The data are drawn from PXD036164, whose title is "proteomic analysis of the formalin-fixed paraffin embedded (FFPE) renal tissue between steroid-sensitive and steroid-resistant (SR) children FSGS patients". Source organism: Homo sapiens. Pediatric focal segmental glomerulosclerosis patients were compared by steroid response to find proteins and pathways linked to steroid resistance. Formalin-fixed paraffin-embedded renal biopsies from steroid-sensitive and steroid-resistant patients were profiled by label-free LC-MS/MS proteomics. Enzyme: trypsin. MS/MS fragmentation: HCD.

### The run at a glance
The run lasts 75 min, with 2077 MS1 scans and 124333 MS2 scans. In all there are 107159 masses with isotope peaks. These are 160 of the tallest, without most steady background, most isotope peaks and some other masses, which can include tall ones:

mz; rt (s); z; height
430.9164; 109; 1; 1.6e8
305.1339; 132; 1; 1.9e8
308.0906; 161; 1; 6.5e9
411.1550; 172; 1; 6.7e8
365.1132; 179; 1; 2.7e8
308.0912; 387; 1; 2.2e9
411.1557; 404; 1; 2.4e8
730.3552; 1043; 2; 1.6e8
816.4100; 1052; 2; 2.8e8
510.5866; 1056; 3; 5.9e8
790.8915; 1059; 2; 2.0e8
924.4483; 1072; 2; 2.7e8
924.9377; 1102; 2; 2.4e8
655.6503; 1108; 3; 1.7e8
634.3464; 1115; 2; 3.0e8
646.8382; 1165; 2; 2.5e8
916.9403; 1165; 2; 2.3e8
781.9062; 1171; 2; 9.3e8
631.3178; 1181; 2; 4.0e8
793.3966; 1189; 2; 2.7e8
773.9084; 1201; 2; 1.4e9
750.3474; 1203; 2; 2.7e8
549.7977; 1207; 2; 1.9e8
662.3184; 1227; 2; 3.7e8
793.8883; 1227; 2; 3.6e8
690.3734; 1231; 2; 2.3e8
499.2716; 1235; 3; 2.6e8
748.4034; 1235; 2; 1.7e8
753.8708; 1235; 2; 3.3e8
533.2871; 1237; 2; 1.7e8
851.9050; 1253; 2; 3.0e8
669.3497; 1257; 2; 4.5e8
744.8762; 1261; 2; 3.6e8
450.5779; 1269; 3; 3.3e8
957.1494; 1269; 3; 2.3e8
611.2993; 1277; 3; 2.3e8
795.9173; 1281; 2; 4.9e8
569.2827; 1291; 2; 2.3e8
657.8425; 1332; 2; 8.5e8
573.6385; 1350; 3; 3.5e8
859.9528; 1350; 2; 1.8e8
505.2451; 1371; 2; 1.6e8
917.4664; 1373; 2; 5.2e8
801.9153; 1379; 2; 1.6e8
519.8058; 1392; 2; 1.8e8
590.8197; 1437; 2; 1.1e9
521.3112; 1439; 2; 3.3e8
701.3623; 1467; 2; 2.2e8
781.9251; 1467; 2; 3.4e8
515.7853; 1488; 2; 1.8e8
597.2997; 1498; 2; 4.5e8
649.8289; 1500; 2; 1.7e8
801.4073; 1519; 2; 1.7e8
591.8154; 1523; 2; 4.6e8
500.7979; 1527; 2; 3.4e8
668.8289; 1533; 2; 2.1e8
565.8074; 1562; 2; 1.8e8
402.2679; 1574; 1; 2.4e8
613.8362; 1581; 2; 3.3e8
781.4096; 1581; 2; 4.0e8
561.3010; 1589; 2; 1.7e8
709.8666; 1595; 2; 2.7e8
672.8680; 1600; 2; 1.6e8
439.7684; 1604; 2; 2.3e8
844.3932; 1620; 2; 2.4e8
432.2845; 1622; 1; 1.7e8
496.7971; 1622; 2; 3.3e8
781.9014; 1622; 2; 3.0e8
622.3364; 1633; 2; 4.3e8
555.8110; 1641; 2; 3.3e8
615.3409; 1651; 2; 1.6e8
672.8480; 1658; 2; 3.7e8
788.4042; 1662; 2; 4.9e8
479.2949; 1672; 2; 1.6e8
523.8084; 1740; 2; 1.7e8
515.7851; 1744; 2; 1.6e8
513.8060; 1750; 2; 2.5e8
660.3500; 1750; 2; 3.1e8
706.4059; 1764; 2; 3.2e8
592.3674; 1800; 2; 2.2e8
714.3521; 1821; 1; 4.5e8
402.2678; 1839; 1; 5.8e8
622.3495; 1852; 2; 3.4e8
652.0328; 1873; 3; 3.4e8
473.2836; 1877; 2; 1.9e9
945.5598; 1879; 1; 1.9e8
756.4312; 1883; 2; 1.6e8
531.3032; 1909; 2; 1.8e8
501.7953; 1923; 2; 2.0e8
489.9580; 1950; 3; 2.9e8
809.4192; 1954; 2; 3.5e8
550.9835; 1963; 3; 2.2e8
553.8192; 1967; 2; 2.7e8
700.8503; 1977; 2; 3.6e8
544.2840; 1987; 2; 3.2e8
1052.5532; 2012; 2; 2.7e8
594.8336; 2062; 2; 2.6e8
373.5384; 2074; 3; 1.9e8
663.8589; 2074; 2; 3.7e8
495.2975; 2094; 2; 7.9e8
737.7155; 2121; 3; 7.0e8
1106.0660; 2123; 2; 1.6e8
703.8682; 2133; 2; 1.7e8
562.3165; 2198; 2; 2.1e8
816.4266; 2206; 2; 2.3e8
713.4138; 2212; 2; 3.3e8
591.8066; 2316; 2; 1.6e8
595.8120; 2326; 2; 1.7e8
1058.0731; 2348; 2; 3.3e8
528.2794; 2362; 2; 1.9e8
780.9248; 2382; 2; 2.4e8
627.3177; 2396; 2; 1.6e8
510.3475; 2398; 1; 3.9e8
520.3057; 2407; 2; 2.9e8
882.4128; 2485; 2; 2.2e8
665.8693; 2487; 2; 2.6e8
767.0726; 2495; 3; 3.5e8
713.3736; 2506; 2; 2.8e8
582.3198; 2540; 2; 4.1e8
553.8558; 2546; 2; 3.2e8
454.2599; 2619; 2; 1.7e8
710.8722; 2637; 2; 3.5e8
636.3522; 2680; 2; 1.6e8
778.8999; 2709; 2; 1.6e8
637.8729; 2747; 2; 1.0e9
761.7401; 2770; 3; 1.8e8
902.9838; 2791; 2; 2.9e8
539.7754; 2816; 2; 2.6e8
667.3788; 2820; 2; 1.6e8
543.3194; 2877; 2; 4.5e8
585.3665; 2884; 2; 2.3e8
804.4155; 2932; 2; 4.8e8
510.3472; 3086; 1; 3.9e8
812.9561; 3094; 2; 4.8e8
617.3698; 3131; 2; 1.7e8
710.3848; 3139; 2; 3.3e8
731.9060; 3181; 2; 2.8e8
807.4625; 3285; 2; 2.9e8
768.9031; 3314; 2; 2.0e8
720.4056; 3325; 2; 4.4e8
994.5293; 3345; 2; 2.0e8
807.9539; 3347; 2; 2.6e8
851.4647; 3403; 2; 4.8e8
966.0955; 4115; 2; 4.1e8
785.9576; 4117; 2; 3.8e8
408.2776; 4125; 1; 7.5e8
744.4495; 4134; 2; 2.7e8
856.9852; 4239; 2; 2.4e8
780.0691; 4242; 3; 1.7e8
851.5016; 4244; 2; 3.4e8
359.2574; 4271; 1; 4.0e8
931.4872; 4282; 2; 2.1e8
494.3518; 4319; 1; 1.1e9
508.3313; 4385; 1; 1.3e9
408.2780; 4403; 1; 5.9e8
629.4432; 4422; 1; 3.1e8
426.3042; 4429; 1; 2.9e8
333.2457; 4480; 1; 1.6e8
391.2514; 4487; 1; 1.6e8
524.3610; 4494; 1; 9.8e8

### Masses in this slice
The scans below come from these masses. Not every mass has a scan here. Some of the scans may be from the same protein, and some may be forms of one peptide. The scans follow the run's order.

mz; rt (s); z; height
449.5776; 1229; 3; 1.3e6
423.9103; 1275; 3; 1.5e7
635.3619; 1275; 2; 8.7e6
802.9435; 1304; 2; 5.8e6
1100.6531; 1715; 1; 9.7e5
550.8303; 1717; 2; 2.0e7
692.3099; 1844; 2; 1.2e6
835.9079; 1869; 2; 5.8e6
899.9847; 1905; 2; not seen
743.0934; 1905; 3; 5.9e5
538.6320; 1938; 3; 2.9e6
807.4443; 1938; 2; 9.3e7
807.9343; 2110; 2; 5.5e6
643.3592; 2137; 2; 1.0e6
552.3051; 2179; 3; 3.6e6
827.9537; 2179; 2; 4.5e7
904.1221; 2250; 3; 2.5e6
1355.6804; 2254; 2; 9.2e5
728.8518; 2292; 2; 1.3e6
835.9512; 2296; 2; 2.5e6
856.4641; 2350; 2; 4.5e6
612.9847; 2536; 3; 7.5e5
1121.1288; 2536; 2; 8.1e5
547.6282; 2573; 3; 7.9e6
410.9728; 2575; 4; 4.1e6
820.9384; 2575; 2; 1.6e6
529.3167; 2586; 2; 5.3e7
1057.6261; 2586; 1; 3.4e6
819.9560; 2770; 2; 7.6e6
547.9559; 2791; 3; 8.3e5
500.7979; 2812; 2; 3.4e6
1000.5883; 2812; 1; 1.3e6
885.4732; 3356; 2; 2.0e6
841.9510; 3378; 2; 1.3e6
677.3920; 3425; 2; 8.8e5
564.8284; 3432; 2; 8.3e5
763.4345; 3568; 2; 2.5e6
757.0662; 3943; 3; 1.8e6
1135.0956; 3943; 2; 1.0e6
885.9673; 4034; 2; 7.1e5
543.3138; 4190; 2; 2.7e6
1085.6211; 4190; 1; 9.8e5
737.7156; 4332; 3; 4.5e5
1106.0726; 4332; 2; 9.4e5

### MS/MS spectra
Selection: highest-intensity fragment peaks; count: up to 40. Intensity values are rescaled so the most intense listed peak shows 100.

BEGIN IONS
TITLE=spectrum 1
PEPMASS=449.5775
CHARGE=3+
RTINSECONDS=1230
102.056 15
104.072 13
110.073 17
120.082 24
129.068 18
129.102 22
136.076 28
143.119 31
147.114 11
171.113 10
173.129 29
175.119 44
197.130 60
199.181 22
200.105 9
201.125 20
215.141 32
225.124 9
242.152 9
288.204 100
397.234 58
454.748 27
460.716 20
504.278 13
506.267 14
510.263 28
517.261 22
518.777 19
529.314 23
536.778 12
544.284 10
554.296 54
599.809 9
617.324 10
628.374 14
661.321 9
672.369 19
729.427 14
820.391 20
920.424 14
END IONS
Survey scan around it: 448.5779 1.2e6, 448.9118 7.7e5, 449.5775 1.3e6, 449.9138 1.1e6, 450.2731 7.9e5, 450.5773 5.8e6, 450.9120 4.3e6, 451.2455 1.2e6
Best match: TVLSGSIMQGTPR, 50%
Protein: Nuclear receptor corepressor 1 (NCOR1, O75376), if the peptide is right
Matched peaks: 175.119 = y1, 517.261 = y10^2, 201.125 = b2, 173.129 = a2

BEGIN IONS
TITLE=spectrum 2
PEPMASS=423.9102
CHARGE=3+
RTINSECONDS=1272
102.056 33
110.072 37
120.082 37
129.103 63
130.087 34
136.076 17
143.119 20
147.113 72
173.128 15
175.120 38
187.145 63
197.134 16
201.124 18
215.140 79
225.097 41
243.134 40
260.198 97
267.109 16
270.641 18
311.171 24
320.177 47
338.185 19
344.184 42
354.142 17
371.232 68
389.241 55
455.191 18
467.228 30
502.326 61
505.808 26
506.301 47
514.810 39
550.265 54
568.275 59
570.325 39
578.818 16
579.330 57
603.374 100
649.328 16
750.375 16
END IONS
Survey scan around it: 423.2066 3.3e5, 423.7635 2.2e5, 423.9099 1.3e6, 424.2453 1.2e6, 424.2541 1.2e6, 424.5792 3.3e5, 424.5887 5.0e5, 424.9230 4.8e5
Best match: LSHETVTIELK, 99%
Protein: Small nuclear ribonucleoprotein Sm D1 (SNRPD1, P62314)
Matched peaks: 147.113 = y1, 260.198 = y2, 389.241 = y3, 502.326 = y4, 603.374 = y5, 578.818 = y10^2, 201.124 = b2, 338.185 = b3, 467.228 = b4, 568.275 = b5, 129.103 = y1-18, 130.087 = y1-17, 371.232 = y3-18, 320.177 = b3-18, 550.265 = b5-18, 649.328 = b6-18, 750.375 = b7-18, 173.128 = a2, 187.145 = internal-TI-28, 215.140 = internal-TI, 225.097 = internal-SH, 243.134 = internal-IE, 267.109 = internal-HE, 344.184 = internal-TIE, 354.142 = internal-SHE, 455.191 = internal-SHET, 102.056 = imm E, 110.072 = imm H

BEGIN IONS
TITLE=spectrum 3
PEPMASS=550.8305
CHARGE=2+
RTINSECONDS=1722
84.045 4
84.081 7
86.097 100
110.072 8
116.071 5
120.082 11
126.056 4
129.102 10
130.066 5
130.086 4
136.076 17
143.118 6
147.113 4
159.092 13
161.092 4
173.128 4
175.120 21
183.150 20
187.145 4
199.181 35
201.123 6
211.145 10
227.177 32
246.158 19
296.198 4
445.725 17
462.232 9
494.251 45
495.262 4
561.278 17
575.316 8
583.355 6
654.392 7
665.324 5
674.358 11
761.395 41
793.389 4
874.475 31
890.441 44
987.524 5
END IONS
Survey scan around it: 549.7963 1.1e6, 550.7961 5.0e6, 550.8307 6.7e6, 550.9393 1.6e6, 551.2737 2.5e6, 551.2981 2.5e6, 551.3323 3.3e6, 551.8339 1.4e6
Best match: LLISLSQGNR, 99%
Protein: Annexin A11 (ANXA11, P50995)
Matched peaks: 175.120 = y1, 561.278 = y5, 674.358 = y6, 761.395 = y7, 874.475 = y8, 227.177 = b2, 199.181 = a2, 173.128 = internal-IS-28, 201.123 = internal-IS, 84.045 = imm Q-17, 86.097 = imm L/I

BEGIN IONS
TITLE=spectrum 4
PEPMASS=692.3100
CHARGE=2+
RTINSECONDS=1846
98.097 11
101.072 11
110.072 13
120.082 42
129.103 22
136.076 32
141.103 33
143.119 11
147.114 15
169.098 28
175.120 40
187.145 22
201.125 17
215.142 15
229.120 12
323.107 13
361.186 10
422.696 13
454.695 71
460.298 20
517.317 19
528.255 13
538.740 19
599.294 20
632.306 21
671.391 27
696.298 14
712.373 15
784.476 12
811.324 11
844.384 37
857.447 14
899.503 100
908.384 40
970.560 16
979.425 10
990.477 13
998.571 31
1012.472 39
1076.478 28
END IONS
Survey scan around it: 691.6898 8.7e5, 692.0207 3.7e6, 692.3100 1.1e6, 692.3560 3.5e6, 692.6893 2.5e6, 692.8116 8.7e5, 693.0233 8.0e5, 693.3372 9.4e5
Best match: (+27.99)-M(+15.99)FADYLAHESR, 55%
Protein: Coatomer subunit epsilon (COPE, O14579), if the peptide is right
Matched peaks: 175.120 = y1, 528.255 = y4, 599.294 = y5, 712.373 = y6, 990.477 = y8, 323.107 = b2, 110.072 = imm H, 120.082 = imm F, 136.076 = imm Y

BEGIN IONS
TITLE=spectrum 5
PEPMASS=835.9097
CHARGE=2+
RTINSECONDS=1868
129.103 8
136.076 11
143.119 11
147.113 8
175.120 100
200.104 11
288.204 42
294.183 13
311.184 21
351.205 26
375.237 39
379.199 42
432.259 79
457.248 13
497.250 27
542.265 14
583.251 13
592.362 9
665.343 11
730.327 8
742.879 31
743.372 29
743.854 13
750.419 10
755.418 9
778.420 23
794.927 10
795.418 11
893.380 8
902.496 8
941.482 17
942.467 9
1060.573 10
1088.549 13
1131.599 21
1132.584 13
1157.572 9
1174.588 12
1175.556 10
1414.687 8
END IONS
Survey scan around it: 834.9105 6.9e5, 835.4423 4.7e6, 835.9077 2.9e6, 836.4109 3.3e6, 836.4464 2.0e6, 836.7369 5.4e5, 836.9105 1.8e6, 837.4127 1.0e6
Best match: GEPGRPALYFC(+47.98)GSIR, 90%
Protein: 5-hydroxymethyl-dUMP N-hydrolase (DNPH1, O43598)
Matched peaks: 175.120 = y1, 288.204 = y2, 375.237 = y3, 432.259 = y4, 583.251 = y5, 730.327 = y6, 893.380 = y7, 742.879 = y13^2, 497.250 = b5, 665.343 = b7, 778.420 = b8, 941.482 = b9, 1088.549 = b10, 311.184 = internal-PGR, 592.362 = internal-PGRPAL, 136.076 = imm Y

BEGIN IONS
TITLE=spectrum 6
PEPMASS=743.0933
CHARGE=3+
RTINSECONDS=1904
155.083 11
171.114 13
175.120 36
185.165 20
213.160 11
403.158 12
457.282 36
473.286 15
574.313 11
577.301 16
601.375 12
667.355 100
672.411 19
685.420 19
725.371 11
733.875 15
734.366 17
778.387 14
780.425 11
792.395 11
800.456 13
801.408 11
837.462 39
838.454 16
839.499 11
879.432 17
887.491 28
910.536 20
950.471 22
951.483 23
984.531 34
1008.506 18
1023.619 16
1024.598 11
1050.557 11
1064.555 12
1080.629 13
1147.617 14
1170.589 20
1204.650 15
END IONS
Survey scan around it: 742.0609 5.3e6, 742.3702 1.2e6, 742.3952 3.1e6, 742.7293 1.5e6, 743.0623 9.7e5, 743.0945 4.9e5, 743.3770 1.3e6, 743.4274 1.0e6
Best match: VISTAK(+14.02)APGAIGPYSQAVLVDR, 80%
Protein: 2-iminobutanoate/2-iminopropanoate deaminase (RIDA, P52758), if the peptide is right
Matched peaks: 175.120 = y1, 601.375 = y5, 672.411 = y6, 800.456 = y7, 887.491 = y8, 1050.557 = y9, 1147.617 = y10, 574.313 = y10^2, 1204.650 = y11, 213.160 = b2, 685.420 = b7, 839.499 = b9, 910.536 = b10, 1023.619 = b11, 1080.629 = b12, 185.165 = a2

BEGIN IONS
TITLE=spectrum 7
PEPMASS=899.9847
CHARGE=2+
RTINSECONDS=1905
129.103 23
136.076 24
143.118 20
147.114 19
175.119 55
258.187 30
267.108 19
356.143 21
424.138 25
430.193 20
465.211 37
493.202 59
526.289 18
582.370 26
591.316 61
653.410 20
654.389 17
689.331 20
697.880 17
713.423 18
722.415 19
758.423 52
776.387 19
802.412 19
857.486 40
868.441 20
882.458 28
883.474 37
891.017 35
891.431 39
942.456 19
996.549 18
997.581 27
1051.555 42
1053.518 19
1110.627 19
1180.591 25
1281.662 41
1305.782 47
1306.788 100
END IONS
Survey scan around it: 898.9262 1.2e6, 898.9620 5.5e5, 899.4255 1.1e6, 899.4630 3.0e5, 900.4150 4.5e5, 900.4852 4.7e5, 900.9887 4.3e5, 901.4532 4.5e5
Best match: FGTVLTEH(+57.02)VAAAELGAR, 40%
Protein: 5-hydroxymethyl-dUMP N-hydrolase (DNPH1, O43598), if the peptide is right
Matched peaks: 175.119 = y1, 758.423 = y8, 857.486 = y9, 1051.555 = y10, 526.289 = y10^2, 1180.591 = y11, 1281.662 = y12, 697.880 = y13^2, 942.456 = b8

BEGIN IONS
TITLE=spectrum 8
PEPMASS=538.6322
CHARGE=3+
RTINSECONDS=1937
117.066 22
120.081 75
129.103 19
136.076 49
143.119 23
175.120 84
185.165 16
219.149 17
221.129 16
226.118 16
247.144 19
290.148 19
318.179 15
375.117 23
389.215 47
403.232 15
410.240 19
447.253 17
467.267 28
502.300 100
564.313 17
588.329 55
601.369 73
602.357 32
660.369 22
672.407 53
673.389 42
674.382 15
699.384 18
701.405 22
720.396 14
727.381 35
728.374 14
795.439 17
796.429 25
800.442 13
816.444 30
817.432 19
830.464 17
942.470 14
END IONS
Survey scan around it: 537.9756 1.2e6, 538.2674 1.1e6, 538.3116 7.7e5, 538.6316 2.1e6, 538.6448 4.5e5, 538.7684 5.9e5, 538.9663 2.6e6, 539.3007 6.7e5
Best match: APGAIGPYSQAVLVDR, 99%
Protein: 2-iminobutanoate/2-iminopropanoate deaminase (RIDA, P52758)
Matched peaks: 175.120 = y1, 290.148 = y2, 389.215 = y3, 502.300 = y4, 601.369 = y5, 672.407 = y6, 226.118 = b3, 410.240 = b5, 467.267 = b6, 564.313 = b7, 727.381 = b8, 942.470 = b10, 699.384 = a8, 136.076 = imm Y

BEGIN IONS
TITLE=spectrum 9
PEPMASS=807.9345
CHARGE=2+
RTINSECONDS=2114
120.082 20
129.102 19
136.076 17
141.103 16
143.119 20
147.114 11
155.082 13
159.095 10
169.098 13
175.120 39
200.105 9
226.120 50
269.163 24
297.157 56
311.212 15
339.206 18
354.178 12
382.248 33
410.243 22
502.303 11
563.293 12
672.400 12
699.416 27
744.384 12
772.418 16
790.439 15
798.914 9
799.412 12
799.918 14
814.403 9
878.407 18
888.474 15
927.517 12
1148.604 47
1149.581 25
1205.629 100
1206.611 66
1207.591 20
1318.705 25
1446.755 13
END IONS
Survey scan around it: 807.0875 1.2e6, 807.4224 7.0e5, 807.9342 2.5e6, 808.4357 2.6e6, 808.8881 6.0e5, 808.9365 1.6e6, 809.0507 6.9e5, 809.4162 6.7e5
Against scan 8, the neutral mass is about 0.98 Da heavier. Shared peaks include scan 8's b3, b5, y1, y4 and y6.
Best match: APGAIGPYSQ(+0.98)AVLVDR, 98%
Protein: 2-iminobutanoate/2-iminopropanoate deaminase (RIDA, P52758)
Matched peaks: 175.120 = y1, 502.303 = y4, 672.400 = y6, 888.474 = y8, 1148.604 = y10, 1205.629 = y11, 1318.705 = y12, 1446.755 = y14, 772.418 = y15^2, 169.098 = b2, 226.120 = b3, 297.157 = b4, 410.243 = b5, 814.403 = b9, 141.103 = a2, 269.163 = a4, 382.248 = a5, 798.914 = prec-18^2, 799.412 = prec-17^2, 155.082 = internal-PG, 339.206 = internal-PGAI, 136.076 = imm Y, 799.918 = prec-17^2 iso1

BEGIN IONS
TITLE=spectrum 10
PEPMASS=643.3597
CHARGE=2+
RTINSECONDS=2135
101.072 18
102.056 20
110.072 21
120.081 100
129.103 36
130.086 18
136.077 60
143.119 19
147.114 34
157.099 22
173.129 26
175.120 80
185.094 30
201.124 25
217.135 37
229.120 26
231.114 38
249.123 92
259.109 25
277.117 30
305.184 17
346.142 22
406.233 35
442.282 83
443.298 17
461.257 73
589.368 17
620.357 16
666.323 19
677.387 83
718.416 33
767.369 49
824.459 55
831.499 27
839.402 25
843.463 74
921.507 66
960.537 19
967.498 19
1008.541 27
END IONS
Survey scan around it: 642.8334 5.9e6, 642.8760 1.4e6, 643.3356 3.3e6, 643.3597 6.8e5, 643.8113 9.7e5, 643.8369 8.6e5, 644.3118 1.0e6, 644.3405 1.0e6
Best match: EPVQ(+0.98)LETLSIR, 85%
Protein: Small nuclear ribonucleoprotein Sm D1 (SNRPD1, P62314)
Matched peaks: 175.120 = y1, 589.368 = y5, 718.416 = y6, 831.499 = y7, 960.537 = y8, 102.056 = a1

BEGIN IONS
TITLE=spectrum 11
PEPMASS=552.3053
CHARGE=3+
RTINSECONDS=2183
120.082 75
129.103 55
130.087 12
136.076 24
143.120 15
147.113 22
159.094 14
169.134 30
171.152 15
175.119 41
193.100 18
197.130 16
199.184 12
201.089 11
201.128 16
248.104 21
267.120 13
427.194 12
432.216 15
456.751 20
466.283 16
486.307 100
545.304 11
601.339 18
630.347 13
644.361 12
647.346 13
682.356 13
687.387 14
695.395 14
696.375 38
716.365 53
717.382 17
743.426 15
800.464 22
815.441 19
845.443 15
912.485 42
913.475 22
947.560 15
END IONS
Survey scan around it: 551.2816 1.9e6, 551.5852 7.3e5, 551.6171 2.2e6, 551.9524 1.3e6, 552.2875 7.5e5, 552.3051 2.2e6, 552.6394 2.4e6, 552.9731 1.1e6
Best match: VVGM(+15.99)VGALPVDDPTLR, 90%
Protein: N-acetyltransferase 8 (NAT8, Q9UHE5)
Matched peaks: 175.119 = y1, 486.307 = y4, 601.339 = y5, 716.365 = y6, 815.441 = y7, 912.485 = y8, 456.751 = y8^2, 630.347 = b7, 743.426 = b8, 171.152 = a2

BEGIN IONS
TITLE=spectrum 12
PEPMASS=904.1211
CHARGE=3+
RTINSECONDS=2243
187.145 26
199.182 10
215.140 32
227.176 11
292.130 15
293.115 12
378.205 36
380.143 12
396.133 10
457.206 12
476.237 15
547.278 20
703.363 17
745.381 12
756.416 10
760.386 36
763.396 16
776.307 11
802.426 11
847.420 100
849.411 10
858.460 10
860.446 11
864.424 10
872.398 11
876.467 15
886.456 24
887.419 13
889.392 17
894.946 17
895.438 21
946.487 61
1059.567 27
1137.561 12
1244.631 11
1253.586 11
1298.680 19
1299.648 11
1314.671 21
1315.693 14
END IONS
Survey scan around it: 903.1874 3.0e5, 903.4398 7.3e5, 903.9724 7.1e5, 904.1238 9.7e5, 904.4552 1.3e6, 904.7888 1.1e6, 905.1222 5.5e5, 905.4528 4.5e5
Best match: TIYISGQIGM(+15.99)DPSSGQLVSGGVAEEAK, 90%
Protein: 2-iminobutanoate/2-iminopropanoate deaminase (RIDA, P52758)
Matched peaks: 476.237 = y4, 547.278 = y5, 703.363 = y7, 760.386 = y8, 847.420 = y9, 946.487 = y10, 1059.567 = y11, 1244.631 = y13, 215.140 = b2, 378.205 = b3, 763.396 = b7, 1314.671 = y14-17, 745.381 = b7-18, 858.460 = b8-18, 187.145 = a2, 457.206 = internal-PSSGQ

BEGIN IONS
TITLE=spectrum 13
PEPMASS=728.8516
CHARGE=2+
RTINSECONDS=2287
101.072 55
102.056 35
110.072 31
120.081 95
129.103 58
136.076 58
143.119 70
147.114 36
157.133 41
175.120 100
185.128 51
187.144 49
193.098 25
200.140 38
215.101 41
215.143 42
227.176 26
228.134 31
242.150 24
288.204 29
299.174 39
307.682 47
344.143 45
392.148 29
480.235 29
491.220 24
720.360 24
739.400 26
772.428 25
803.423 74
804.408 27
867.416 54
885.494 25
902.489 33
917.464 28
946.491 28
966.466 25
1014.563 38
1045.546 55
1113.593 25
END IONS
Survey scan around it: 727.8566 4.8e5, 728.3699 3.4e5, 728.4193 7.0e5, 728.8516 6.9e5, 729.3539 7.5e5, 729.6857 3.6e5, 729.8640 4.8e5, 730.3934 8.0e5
Best match: VDEFVGM(+15.99)LDM(+15.99)LR, 99%
Protein: Biogenesis of lysosome-related organelles complex 1 subunit 4 (BLOC1S4, Q9NUP1)
Matched peaks: 175.120 = y1, 288.204 = y2, 867.416 = y7, 966.466 = y8, 215.101 = b2, 344.143 = b3, 491.220 = b4, 392.148 = internal-DEF, 102.056 = imm E, 120.081 = imm F

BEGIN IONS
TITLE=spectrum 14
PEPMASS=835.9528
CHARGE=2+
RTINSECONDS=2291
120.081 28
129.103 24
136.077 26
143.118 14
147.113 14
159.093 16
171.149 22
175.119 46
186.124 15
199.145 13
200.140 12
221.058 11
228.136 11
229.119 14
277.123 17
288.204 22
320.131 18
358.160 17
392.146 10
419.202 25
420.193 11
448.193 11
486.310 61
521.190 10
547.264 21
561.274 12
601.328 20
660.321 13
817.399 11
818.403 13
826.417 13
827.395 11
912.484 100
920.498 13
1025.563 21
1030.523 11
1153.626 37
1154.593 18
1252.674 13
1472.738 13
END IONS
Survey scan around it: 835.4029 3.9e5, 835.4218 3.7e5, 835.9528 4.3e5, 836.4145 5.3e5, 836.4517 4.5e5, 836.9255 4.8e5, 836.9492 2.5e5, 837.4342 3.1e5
Against scan 11, this peptide measures about 16.00 Da heavier. Recurring here: that scan's y1, y4, y5 and y8.
Best match: VVGM(+31.99)VGALPVDDPTLR, 85%
Protein: N-acetyltransferase 8 (NAT8, Q9UHE5)
Matched peaks: 175.119 = y1, 288.204 = y2, 486.310 = y4, 601.328 = y5, 912.484 = y8, 1025.563 = y9, 1153.626 = y11, 1252.674 = y12, 1472.738 = y14, 199.145 = b2, 419.202 = b4, 171.149 = a2, 221.058 = internal-GM(+31.99), 228.136 = internal-VGA, 320.131 = internal-VGM(+31.99)

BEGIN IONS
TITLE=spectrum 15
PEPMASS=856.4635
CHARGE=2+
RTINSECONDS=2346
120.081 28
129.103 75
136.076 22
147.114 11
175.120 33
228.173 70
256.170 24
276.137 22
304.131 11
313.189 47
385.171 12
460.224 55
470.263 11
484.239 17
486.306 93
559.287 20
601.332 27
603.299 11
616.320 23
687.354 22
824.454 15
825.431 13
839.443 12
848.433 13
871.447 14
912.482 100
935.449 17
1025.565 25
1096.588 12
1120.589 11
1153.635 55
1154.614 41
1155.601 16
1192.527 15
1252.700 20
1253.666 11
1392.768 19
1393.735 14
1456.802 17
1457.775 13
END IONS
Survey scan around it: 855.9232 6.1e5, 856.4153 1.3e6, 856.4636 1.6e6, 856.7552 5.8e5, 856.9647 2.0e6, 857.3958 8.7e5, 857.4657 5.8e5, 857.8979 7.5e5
Relative to scan 11, this peptide measures about 57.02 Da heavier. Recurring here: scan 11's y1, y4, y5 and y8. Shifted by that mass: scan 11's b7 to 687.354.
Best match: (+57.02)-VVGM(+15.99)VGALPVDDPTLR, 75%
Protein: N-acetyltransferase 8 (NAT8, Q9UHE5), if the peptide is right
Matched peaks: 175.120 = y1, 486.306 = y4, 601.332 = y5, 912.482 = y8, 1025.565 = y9, 1153.635 = y11, 1252.700 = y12, 256.170 = b2, 313.189 = b3, 460.224 = b4, 559.287 = b5, 616.320 = b6, 687.354 = b7, 129.103 = a1, 228.173 = a2

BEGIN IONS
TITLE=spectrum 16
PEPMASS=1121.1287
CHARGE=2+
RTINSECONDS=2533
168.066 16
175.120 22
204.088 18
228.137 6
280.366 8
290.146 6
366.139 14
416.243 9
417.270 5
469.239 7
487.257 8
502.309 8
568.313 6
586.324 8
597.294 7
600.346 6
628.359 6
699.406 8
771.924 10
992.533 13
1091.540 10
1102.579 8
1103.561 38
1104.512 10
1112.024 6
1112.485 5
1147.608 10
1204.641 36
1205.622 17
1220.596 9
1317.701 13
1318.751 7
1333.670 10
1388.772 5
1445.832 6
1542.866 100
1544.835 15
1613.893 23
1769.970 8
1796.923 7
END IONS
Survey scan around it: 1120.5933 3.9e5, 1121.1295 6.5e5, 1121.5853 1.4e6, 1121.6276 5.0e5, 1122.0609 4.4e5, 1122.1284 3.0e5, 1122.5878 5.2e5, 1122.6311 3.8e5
Best match: VISTAK(+27.99)APGAIGPYSQAVLVDR, 40%
Protein: 2-iminobutanoate/2-iminopropanoate deaminase (RIDA, P52758), if the peptide is right
Matched peaks: 175.120 = y1, 290.146 = y2, 1147.608 = y10, 1204.641 = y11, 1317.701 = y12, 1388.772 = y13, 771.924 = y15^2, 1613.893 = y16, 1769.970 = y17, 628.359 = b6, 699.406 = b7

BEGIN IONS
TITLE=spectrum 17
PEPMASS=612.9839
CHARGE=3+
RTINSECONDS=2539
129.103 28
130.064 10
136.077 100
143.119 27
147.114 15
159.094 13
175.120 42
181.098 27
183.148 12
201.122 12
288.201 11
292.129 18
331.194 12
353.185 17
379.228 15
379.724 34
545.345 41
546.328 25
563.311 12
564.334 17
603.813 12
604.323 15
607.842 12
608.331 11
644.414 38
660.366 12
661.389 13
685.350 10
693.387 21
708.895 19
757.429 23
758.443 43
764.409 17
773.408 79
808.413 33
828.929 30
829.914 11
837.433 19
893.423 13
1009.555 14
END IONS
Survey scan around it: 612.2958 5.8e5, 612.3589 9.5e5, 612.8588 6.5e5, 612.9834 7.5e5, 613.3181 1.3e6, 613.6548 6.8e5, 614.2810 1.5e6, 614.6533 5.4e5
Best match: YQESDRQ(+0.98)WVVGLLSR, 90%
Protein: N-acetyltransferase 8 (NAT8, Q9UHE5)
Matched peaks: 175.120 = y1, 545.345 = y5, 644.414 = y6, 607.842 = y10^2, 708.895 = y12^2, 773.408 = y13^2, 837.433 = y14^2, 292.129 = b2, 764.409 = y13-18^2, 828.929 = y14-17^2, 136.077 = imm Y, 159.094 = imm W

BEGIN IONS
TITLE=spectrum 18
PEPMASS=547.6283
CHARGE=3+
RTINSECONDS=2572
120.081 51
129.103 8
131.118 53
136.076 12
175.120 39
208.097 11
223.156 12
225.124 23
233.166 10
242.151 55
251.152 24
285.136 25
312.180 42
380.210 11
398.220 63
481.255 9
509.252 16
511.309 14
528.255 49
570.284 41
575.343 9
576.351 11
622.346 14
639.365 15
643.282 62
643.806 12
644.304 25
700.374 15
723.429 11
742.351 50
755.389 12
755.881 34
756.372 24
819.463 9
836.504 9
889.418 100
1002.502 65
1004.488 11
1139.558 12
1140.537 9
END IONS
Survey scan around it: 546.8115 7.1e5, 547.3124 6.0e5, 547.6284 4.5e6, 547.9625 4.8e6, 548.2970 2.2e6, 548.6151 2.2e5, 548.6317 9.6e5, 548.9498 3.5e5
Best match: LQLFHLFVDSEHR, 99%
Protein: N-acetyltransferase 8 (NAT8, Q9UHE5)
Matched peaks: 175.120 = y1, 312.180 = y2, 528.255 = y4, 643.282 = y5, 742.351 = y6, 889.418 = y7, 1002.502 = y8, 1139.558 = y9, 570.284 = y9^2, 242.151 = b2, 639.365 = b5, 755.389 = y12-18^2, 755.881 = y12-17^2, 225.124 = b2-17, 223.156 = internal-HL-28, 251.152 = internal-HL, 285.136 = internal-FH, 398.220 = internal-LFH, 120.081 = imm F

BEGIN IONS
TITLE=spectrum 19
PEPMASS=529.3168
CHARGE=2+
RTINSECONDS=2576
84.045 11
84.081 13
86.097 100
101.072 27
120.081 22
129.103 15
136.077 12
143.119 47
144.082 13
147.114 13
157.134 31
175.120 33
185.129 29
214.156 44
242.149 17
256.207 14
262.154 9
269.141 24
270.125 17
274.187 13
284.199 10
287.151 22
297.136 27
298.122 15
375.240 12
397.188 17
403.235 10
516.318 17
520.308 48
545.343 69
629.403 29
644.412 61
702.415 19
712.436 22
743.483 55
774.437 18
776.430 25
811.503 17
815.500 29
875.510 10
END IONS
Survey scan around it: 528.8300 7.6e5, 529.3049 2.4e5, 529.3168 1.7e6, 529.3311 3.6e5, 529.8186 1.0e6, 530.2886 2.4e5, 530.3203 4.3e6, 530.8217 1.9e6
Against scan 17, the neutral mass is about 779.31 Da lighter. Recurring here: that scan's y1, y5 and y6.
Best match: QWVVGLLSR, 99%
Protein: N-acetyltransferase 8 (NAT8, Q9UHE5)
Matched peaks: 175.120 = y1, 262.154 = y2, 375.240 = y3, 545.343 = y5, 644.412 = y6, 743.483 = y7, 297.136 = b2-18, 298.122 = b2-17, 397.188 = b3-17, 101.072 = a1, 287.151 = a2, 520.308 = prec-18^2, 284.199 = internal-GLL, 84.045 = imm Q-17, 86.097 = imm L/I

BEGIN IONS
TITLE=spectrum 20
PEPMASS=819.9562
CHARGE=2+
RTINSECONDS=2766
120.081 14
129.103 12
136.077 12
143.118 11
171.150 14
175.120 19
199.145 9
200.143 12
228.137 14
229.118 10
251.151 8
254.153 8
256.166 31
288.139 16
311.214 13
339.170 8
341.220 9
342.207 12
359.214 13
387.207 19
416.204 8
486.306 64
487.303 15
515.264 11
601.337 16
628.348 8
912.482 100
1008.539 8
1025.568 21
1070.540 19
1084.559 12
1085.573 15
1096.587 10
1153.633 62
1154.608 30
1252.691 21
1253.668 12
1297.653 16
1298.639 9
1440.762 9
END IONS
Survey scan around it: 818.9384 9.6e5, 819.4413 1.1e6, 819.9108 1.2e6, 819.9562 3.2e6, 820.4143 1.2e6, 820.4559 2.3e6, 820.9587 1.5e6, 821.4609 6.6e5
Against scan 11, this peptide measures about 16.00 Da lighter. The peaks in common include scan 11's y1, y4, y5 and y8.
Best match: VVGMVGALPVDDPTLR, 99%
Protein: N-acetyltransferase 8 (NAT8, Q9UHE5)
Matched peaks: 175.120 = y1, 486.306 = y4, 601.337 = y5, 912.482 = y8, 1025.568 = y9, 1153.633 = y11, 1252.691 = y12, 1440.762 = y14, 199.145 = b2, 256.166 = b3, 387.207 = b4, 1008.539 = y9-17, 171.150 = a2, 359.214 = a4, 228.137 = internal-VGA, 288.139 = internal-VGM, 341.220 = internal-VGAL

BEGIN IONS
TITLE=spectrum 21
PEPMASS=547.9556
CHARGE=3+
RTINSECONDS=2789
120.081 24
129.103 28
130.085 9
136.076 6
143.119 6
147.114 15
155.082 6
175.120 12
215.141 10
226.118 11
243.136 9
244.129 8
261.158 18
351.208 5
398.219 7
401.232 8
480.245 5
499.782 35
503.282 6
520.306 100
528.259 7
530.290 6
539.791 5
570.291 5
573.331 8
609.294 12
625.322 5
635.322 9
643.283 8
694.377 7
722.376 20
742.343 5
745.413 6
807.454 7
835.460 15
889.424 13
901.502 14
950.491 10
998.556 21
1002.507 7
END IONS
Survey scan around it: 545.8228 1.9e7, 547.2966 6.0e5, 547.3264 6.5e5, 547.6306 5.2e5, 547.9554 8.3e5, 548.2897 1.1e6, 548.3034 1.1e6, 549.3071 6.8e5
Against scan 18, this peptide measures about 0.98 Da heavier. The peaks in common include that scan's y1, y4, y5, y6, y7, y8 and y9^2. Shifted by that mass: that scan's b2 to 243.136.
Best match: LQ(+0.98)LFHLFVDSEHR, 98%
Protein: N-acetyltransferase 8 (NAT8, Q9UHE5)
Matched peaks: 175.120 = y1, 528.259 = y4, 643.283 = y5, 742.343 = y6, 889.424 = y7, 1002.507 = y8, 570.291 = y9^2, 243.136 = b2, 503.282 = b4, 215.141 = a2, 398.219 = internal-LFH, 120.081 = imm F

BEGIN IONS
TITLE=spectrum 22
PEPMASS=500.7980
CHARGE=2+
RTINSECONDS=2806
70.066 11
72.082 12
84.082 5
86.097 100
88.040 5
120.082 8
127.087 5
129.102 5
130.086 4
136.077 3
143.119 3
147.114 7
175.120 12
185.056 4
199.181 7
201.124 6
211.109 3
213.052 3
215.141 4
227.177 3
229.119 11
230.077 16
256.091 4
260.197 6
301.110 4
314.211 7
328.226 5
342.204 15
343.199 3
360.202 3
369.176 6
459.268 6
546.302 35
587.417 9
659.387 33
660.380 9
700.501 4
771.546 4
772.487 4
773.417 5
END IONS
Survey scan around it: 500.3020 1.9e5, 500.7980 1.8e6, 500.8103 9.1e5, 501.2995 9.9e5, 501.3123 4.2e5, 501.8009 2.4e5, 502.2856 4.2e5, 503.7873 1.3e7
Best match: (+27.99)-SLLLSVNAR, 85%
Protein: Neutral alpha-glucosidase AB (GANAB, Q14697)
Matched peaks: 175.120 = y1, 360.202 = y3, 459.268 = y4, 546.302 = y5, 659.387 = y6, 229.119 = b2, 342.204 = b3, 211.109 = b2-18, 88.040 = a1, 201.124 = a2, 314.211 = a3, 199.181 = internal-LL-28, 227.177 = internal-LL, 72.082 = imm V, 86.097 = imm L/I

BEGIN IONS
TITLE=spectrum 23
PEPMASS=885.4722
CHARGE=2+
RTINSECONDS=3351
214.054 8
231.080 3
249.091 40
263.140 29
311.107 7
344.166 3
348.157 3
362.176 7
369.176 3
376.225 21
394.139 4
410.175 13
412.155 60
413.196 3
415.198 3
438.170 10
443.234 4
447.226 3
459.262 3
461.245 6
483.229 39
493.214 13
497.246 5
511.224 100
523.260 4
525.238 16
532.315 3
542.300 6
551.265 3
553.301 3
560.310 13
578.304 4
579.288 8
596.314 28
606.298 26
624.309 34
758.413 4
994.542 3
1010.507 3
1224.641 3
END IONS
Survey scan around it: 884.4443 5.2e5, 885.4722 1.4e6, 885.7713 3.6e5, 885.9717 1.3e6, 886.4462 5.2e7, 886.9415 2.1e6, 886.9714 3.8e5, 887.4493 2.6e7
Best match: (+27.99)-FGTVLTEHVAAAELGAR, 40%
Protein: 5-hydroxymethyl-dUMP N-hydrolase (DNPH1, O43598), if the peptide is right
Matched peaks: 758.413 = y8, 994.542 = y10, 1224.641 = y12, 553.301 = y11-18^2, 415.198 = b4-18

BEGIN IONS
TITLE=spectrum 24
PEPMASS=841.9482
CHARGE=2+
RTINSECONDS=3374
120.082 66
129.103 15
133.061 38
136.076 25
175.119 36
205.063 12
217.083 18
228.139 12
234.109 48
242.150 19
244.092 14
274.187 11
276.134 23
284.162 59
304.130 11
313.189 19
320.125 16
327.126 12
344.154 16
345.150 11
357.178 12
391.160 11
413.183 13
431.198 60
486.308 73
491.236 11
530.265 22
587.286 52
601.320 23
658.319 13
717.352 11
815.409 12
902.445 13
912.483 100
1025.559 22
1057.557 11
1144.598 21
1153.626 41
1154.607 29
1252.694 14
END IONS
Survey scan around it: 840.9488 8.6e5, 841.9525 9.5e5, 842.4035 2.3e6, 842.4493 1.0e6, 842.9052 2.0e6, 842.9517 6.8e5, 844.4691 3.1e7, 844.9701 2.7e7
Against scan 11, the neutral mass is about 27.99 Da heavier. Shared peaks include scan 11's y1, y4 and y8. Shifted by that mass: scan 11's b7 to 658.319.
Best match: (+27.99)-VVGM(+15.99)VGALPVDDPTLR, 90%
Protein: N-acetyltransferase 8 (NAT8, Q9UHE5)
Matched peaks: 175.119 = y1, 486.308 = y4, 912.483 = y8, 1025.559 = y9, 1153.626 = y11, 1252.694 = y12, 284.162 = b3, 431.198 = b4, 530.265 = b5, 587.286 = b6, 658.319 = b7, 413.183 = b4-18, 205.063 = internal-GM(+15.99), 242.150 = internal-GAL

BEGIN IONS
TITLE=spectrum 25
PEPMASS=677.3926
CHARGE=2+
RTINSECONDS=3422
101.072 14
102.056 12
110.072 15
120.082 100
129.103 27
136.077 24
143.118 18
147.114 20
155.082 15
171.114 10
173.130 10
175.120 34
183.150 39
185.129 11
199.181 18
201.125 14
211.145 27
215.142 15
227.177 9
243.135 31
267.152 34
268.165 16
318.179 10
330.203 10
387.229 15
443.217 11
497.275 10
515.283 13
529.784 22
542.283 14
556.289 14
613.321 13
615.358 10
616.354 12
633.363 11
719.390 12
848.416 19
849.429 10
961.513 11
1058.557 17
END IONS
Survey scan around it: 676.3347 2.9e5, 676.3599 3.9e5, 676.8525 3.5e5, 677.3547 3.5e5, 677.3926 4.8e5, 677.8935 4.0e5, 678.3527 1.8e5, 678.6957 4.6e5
Best match: IEIEAVAIQGPLT, 85%
Protein: 2-iminobutanoate/2-iminopropanoate deaminase (RIDA, P52758)
Matched peaks: 330.203 = y3, 387.229 = y4, 515.283 = y5, 243.135 = b2, 556.289 = b5, 102.056 = y1-18, 497.275 = y5-18, 215.142 = a2, 101.072 = imm Q

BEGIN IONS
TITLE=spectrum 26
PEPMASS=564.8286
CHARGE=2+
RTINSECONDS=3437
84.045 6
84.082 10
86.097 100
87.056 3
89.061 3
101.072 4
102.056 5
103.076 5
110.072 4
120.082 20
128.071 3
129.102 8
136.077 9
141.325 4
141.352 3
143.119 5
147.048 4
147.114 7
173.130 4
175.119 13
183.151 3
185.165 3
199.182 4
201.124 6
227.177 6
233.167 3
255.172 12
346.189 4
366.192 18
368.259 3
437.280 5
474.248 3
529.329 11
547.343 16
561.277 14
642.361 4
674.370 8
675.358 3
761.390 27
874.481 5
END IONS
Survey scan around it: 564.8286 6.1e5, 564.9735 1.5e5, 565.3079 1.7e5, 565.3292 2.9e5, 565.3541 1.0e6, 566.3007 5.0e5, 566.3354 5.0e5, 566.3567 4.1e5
Compared with scan 3, the neutral mass is about 28.00 Da heavier. The peaks in common include scan 3's y1, y5, y6, y7 and y8. Moved by the same mass: that scan's b2 to 255.172.
Best match: (+27.99)-LLISLSQGNR, 85%
Protein: Annexin A11 (ANXA11, P50995)
Matched peaks: 175.119 = y1, 346.189 = y3, 474.248 = y4, 561.277 = y5, 674.370 = y6, 761.390 = y7, 874.481 = y8, 255.172 = b2, 368.259 = b3, 437.280 = b4-18, 227.177 = a2, 173.130 = internal-IS-28, 201.124 = internal-IS, 84.045 = imm Q-17, 86.097 = imm L/I, 87.056 = imm N, 101.072 = imm Q

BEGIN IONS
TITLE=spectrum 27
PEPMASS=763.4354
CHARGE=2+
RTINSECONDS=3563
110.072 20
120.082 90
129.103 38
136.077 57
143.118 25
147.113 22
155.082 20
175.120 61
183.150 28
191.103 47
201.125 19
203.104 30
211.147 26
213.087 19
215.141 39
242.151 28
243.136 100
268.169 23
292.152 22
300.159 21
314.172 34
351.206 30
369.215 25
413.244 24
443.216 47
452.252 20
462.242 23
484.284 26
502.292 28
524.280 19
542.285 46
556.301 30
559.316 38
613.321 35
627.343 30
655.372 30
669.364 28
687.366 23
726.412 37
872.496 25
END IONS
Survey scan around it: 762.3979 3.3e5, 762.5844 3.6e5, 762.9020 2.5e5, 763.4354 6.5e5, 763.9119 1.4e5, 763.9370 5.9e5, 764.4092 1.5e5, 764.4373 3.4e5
Compared with scan 25, the neutral mass is about 172.09 Da heavier. Recurring here: scan 25's b2 and b5. Shifted by that mass: that scan's y3 to 502.292 (y5 here), y4 to 559.316 (y6 here), y5 to 687.366 (y7 here).
Best match: IEIEAVAIQGPLTTA, 99%
Protein: 2-iminobutanoate/2-iminopropanoate deaminase (RIDA, P52758)
Matched peaks: 191.103 = y2, 292.152 = y3, 502.292 = y5, 559.316 = y6, 687.366 = y7, 243.136 = b2, 556.301 = b5, 655.372 = b6, 726.412 = b7, 484.284 = y5-18, 669.364 = y7-18, 215.141 = a2, 242.151 = internal-AVA, 268.169 = internal-GPL, 300.159 = internal-EAV, 314.172 = internal-IEA, 369.215 = internal-GPLT, 413.244 = internal-IEAV, 443.216 = internal-EIEA

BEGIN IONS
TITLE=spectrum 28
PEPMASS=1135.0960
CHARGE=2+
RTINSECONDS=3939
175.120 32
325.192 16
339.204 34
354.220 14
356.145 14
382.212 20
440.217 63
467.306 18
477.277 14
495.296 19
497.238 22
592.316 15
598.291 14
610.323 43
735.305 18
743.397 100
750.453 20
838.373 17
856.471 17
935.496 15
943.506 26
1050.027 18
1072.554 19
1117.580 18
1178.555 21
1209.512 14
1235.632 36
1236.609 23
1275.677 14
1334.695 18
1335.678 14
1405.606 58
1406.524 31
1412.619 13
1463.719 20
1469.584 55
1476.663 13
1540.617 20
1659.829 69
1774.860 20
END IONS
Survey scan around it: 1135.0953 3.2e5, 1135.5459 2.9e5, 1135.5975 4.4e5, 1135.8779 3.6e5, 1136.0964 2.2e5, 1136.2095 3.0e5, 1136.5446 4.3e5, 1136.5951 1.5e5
Best match: LGPGGLDPVEVYESLPEELQK, 99%
Protein: Hsp90 co-chaperone Cdc37 (CDC37, Q16543)
Matched peaks: 743.397 = y6, 856.471 = y7, 943.506 = y8, 1072.554 = y9, 1235.632 = y10, 1334.695 = y11, 1463.719 = y12, 1659.829 = y14, 1774.860 = y15, 1050.027 = y19^2, 325.192 = b4, 382.212 = b5, 495.296 = b6, 610.323 = b7, 935.496 = b10, 477.277 = b6-18, 592.316 = b7-18, 356.145 = internal-PEE, 440.217 = internal-PGGLD

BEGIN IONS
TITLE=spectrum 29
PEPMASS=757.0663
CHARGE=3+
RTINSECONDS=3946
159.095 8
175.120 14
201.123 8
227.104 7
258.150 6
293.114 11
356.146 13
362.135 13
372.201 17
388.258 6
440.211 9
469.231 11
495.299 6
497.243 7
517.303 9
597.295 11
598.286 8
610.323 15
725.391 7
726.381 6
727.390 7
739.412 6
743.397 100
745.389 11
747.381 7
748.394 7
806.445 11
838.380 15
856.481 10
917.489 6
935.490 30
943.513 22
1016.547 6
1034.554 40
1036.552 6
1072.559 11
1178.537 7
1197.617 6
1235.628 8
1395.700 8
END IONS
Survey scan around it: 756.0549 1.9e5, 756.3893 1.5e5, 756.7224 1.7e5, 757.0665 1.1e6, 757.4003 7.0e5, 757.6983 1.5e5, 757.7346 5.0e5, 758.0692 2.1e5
The same neutral mass as scan 28, in a different charge state and at about the same time. The peaks in common include scan 28's b6, b7, b10, y6, y7, y8, y9 and y10.
Best match: LGPGGLDPVEVYESLPEELQK, 99%
Protein: Hsp90 co-chaperone Cdc37 (CDC37, Q16543)
Matched peaks: 388.258 = y3, 517.303 = y4, 743.397 = y6, 372.201 = y6^2, 856.481 = y7, 943.513 = y8, 1072.559 = y9, 1235.628 = y10, 495.299 = b6, 610.323 = b7, 806.445 = b9, 935.490 = b10, 1034.554 = b11, 1197.617 = b12, 258.150 = y2-17, 725.391 = y6-18, 726.381 = y6-17, 917.489 = b10-18, 1016.547 = b11-18, 1395.700 = b14-18, 201.123 = internal-SL, 227.104 = internal-PE, 293.114 = internal-YE, 356.146 = internal-PEE, 469.231 = internal-LPEE, 597.295 = internal-PEELQ

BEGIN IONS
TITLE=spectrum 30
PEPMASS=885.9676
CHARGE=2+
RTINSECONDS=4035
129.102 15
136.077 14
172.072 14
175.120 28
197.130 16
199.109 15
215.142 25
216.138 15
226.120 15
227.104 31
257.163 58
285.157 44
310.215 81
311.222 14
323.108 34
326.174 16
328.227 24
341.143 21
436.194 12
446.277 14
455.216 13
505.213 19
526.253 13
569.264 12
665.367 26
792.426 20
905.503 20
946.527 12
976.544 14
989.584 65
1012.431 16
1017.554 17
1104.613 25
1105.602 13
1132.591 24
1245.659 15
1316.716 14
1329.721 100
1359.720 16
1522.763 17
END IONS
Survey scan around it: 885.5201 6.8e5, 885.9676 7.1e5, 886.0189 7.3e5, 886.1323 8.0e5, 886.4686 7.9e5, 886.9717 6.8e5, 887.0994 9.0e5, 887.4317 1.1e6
Best match: PEVEALDASLEDLLTR, 99%
Protein: Biogenesis of lysosome-related organelles complex 1 subunit 4 (BLOC1S4, Q9NUP1)
Matched peaks: 175.120 = y1, 946.527 = y8, 1017.554 = y9, 1132.591 = y10, 1316.716 = y12, 227.104 = b2, 326.174 = b3, 455.216 = b4, 526.253 = b5, 199.109 = a2, 310.215 = internal-LLT-18, 328.227 = internal-LLT

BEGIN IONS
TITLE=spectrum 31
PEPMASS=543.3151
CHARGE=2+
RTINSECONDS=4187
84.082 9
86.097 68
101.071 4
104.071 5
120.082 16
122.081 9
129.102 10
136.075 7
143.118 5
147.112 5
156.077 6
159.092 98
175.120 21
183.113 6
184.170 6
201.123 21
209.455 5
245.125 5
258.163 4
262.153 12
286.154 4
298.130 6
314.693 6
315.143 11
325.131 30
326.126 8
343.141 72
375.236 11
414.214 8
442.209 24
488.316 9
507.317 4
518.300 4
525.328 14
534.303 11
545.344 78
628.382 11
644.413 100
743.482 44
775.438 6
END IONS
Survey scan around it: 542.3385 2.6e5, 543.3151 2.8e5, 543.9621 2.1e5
Compared with scan 19, the neutral mass is about 28.00 Da heavier. Shared peaks include that scan's y1, y2, y3, y5, y6 and y7.
Best match: (+27.99)-QWVVGLLSR, 90%
Protein: N-acetyltransferase 8 (NAT8, Q9UHE5)
Matched peaks: 175.120 = y1, 262.153 = y2, 375.236 = y3, 488.316 = y4, 545.344 = y5, 644.413 = y6, 743.482 = y7, 343.141 = b2, 442.209 = b3, 245.125 = y2-17, 325.131 = b2-18, 315.143 = a2, 414.214 = a3, 534.303 = prec-18^2, 183.113 = internal-LS-18, 201.123 = internal-LS, 86.097 = imm L/I, 101.071 = imm Q, 159.092 = imm W

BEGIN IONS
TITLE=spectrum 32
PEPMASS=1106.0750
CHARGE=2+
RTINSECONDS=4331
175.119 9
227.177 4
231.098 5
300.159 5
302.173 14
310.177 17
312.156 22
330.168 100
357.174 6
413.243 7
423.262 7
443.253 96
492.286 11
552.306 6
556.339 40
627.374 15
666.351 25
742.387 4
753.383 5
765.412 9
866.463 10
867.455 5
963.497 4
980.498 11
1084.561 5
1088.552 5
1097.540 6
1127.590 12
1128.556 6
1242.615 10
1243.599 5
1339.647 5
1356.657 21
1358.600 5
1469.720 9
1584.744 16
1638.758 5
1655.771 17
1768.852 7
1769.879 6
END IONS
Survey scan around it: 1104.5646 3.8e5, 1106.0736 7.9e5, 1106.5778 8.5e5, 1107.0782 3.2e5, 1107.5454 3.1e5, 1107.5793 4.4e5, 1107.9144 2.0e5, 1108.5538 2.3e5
Best match: (+27.99)-TTVLLADINDFNTVNEIYK, 90%
Protein: 2-iminobutanoate/2-iminopropanoate deaminase (RIDA, P52758)
Matched peaks: 310.177 = y2, 423.262 = y3, 552.306 = y4, 666.351 = y5, 765.412 = y6, 866.463 = y7, 980.498 = y8, 1127.590 = y9, 1242.615 = y10, 1356.657 = y11, 1469.720 = y12, 1584.744 = y13, 1655.771 = y14, 1768.852 = y15, 231.098 = b2, 330.168 = b3, 443.253 = b4, 556.339 = b5, 627.374 = b6, 742.387 = b7, 1084.561 = b10, 963.497 = y8-17, 1638.758 = y14-17, 312.156 = b3-18, 302.173 = a3, 1097.540 = prec-17^2, 227.177 = internal-LL, 300.159 = internal-LAD, 413.243 = internal-LLAD

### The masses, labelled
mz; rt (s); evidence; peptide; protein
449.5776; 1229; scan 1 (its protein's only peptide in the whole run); TVLSGSIMQGTPR (uncertain); NCOR1, if the peptide is right (rests on one peptide)
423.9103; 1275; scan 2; LSHETVTIELK; SNRPD1
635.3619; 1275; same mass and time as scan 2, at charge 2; LSHETVTIELK; SNRPD1
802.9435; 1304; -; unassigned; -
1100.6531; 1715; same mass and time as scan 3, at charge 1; LLISLSQGNR; ANXA11
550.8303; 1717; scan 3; LLISLSQGNR; ANXA11
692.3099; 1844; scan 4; (+27.99)-M(+15.99)FADYLAHESR (uncertain); COPE, if the peptide is right
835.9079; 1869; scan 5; GEPGRPALYFC(+47.98)GSIR; DNPH1
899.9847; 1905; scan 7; FGTVLTEH(+57.02)VAAAELGAR (only a guess); DNPH1, if the peptide is right
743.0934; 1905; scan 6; VISTAK(+14.02)APGAIGPYSQAVLVDR (uncertain); RIDA, if the peptide is right
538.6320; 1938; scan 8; APGAIGPYSQAVLVDR; RIDA
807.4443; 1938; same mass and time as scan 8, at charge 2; APGAIGPYSQAVLVDR; RIDA
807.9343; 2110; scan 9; APGAIGPYSQ(+0.98)AVLVDR; RIDA
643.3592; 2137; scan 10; EPVQ(+0.98)LETLSIR; SNRPD1
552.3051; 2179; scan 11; VVGM(+15.99)VGALPVDDPTLR; NAT8
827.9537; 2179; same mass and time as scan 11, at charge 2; VVGM(+15.99)VGALPVDDPTLR; NAT8
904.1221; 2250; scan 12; TIYISGQIGM(+15.99)DPSSGQLVSGGVAEEAK; RIDA
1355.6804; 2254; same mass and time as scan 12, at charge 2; TIYISGQIGM(+15.99)DPSSGQLVSGGVAEEAK; RIDA
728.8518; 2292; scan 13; VDEFVGM(+15.99)LDM(+15.99)LR; BLOC1S4
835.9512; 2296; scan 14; VVGM(+31.99)VGALPVDDPTLR; NAT8
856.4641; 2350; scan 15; (+57.02)-VVGM(+15.99)VGALPVDDPTLR (uncertain); NAT8, if the peptide is right
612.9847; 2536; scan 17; YQESDRQ(+0.98)WVVGLLSR; NAT8
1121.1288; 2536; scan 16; VISTAK(+27.99)APGAIGPYSQAVLVDR (only a guess); RIDA, if the peptide is right
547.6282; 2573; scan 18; LQLFHLFVDSEHR; NAT8
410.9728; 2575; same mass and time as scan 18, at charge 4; LQLFHLFVDSEHR; NAT8
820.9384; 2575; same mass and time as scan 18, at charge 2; LQLFHLFVDSEHR; NAT8
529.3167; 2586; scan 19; QWVVGLLSR; NAT8
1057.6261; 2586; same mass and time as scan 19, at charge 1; QWVVGLLSR; NAT8
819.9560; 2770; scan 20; VVGMVGALPVDDPTLR; NAT8
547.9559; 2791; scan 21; LQ(+0.98)LFHLFVDSEHR; NAT8
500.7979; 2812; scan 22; (+27.99)-SLLLSVNAR; GANAB
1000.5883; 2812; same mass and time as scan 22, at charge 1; (+27.99)-SLLLSVNAR; GANAB
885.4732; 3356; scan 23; (+27.99)-FGTVLTEHVAAAELGAR (only a guess); DNPH1, if the peptide is right
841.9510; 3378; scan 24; (+27.99)-VVGM(+15.99)VGALPVDDPTLR; NAT8
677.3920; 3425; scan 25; IEIEAVAIQGPLT; RIDA
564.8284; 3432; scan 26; (+27.99)-LLISLSQGNR; ANXA11
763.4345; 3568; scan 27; IEIEAVAIQGPLTTA; RIDA
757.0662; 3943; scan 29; LGPGGLDPVEVYESLPEELQK; CDC37
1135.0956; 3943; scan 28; LGPGGLDPVEVYESLPEELQK; CDC37
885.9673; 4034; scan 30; PEVEALDASLEDLLTR; BLOC1S4
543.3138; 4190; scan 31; (+27.99)-QWVVGLLSR; NAT8
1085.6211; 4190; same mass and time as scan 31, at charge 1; (+27.99)-QWVVGLLSR; NAT8
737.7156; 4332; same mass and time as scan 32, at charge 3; (+27.99)-TTVLLADINDFNTVNEIYK; RIDA
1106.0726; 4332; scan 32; (+27.99)-TTVLLADINDFNTVNEIYK; RIDA

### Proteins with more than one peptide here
- Scans 2 and 10: 2 peptides of Small nuclear ribonucleoprotein Sm D1 (SNRPD1, P62314). These scans cover residues 10-20 and 51-61 of its 119 residues.
- Scans 8, 9, 12, 25, 27 and 32: 5 peptides of 2-iminobutanoate/2-iminopropanoate deaminase (RIDA, P52758). These scans cover residues 14-56, 79-97 and 121-135 of its 137 residues. Scans 6 and 16 may belong here too.
- Scans 11, 14, 17, 18, 19, 20, 21, 24 and 31: 4 peptides of N-acetyltransferase 8 (NAT8, Q9UHE5). These scans cover residues 9-23, 118-133 and 137-149 of its 227 residues. Scan 15 may belong here too.
- Scans 13 and 30: 2 peptides of Biogenesis of lysosome-related organelles complex 1 subunit 4 (BLOC1S4, Q9NUP1). These scans cover residues 80-107 of its 217 residues.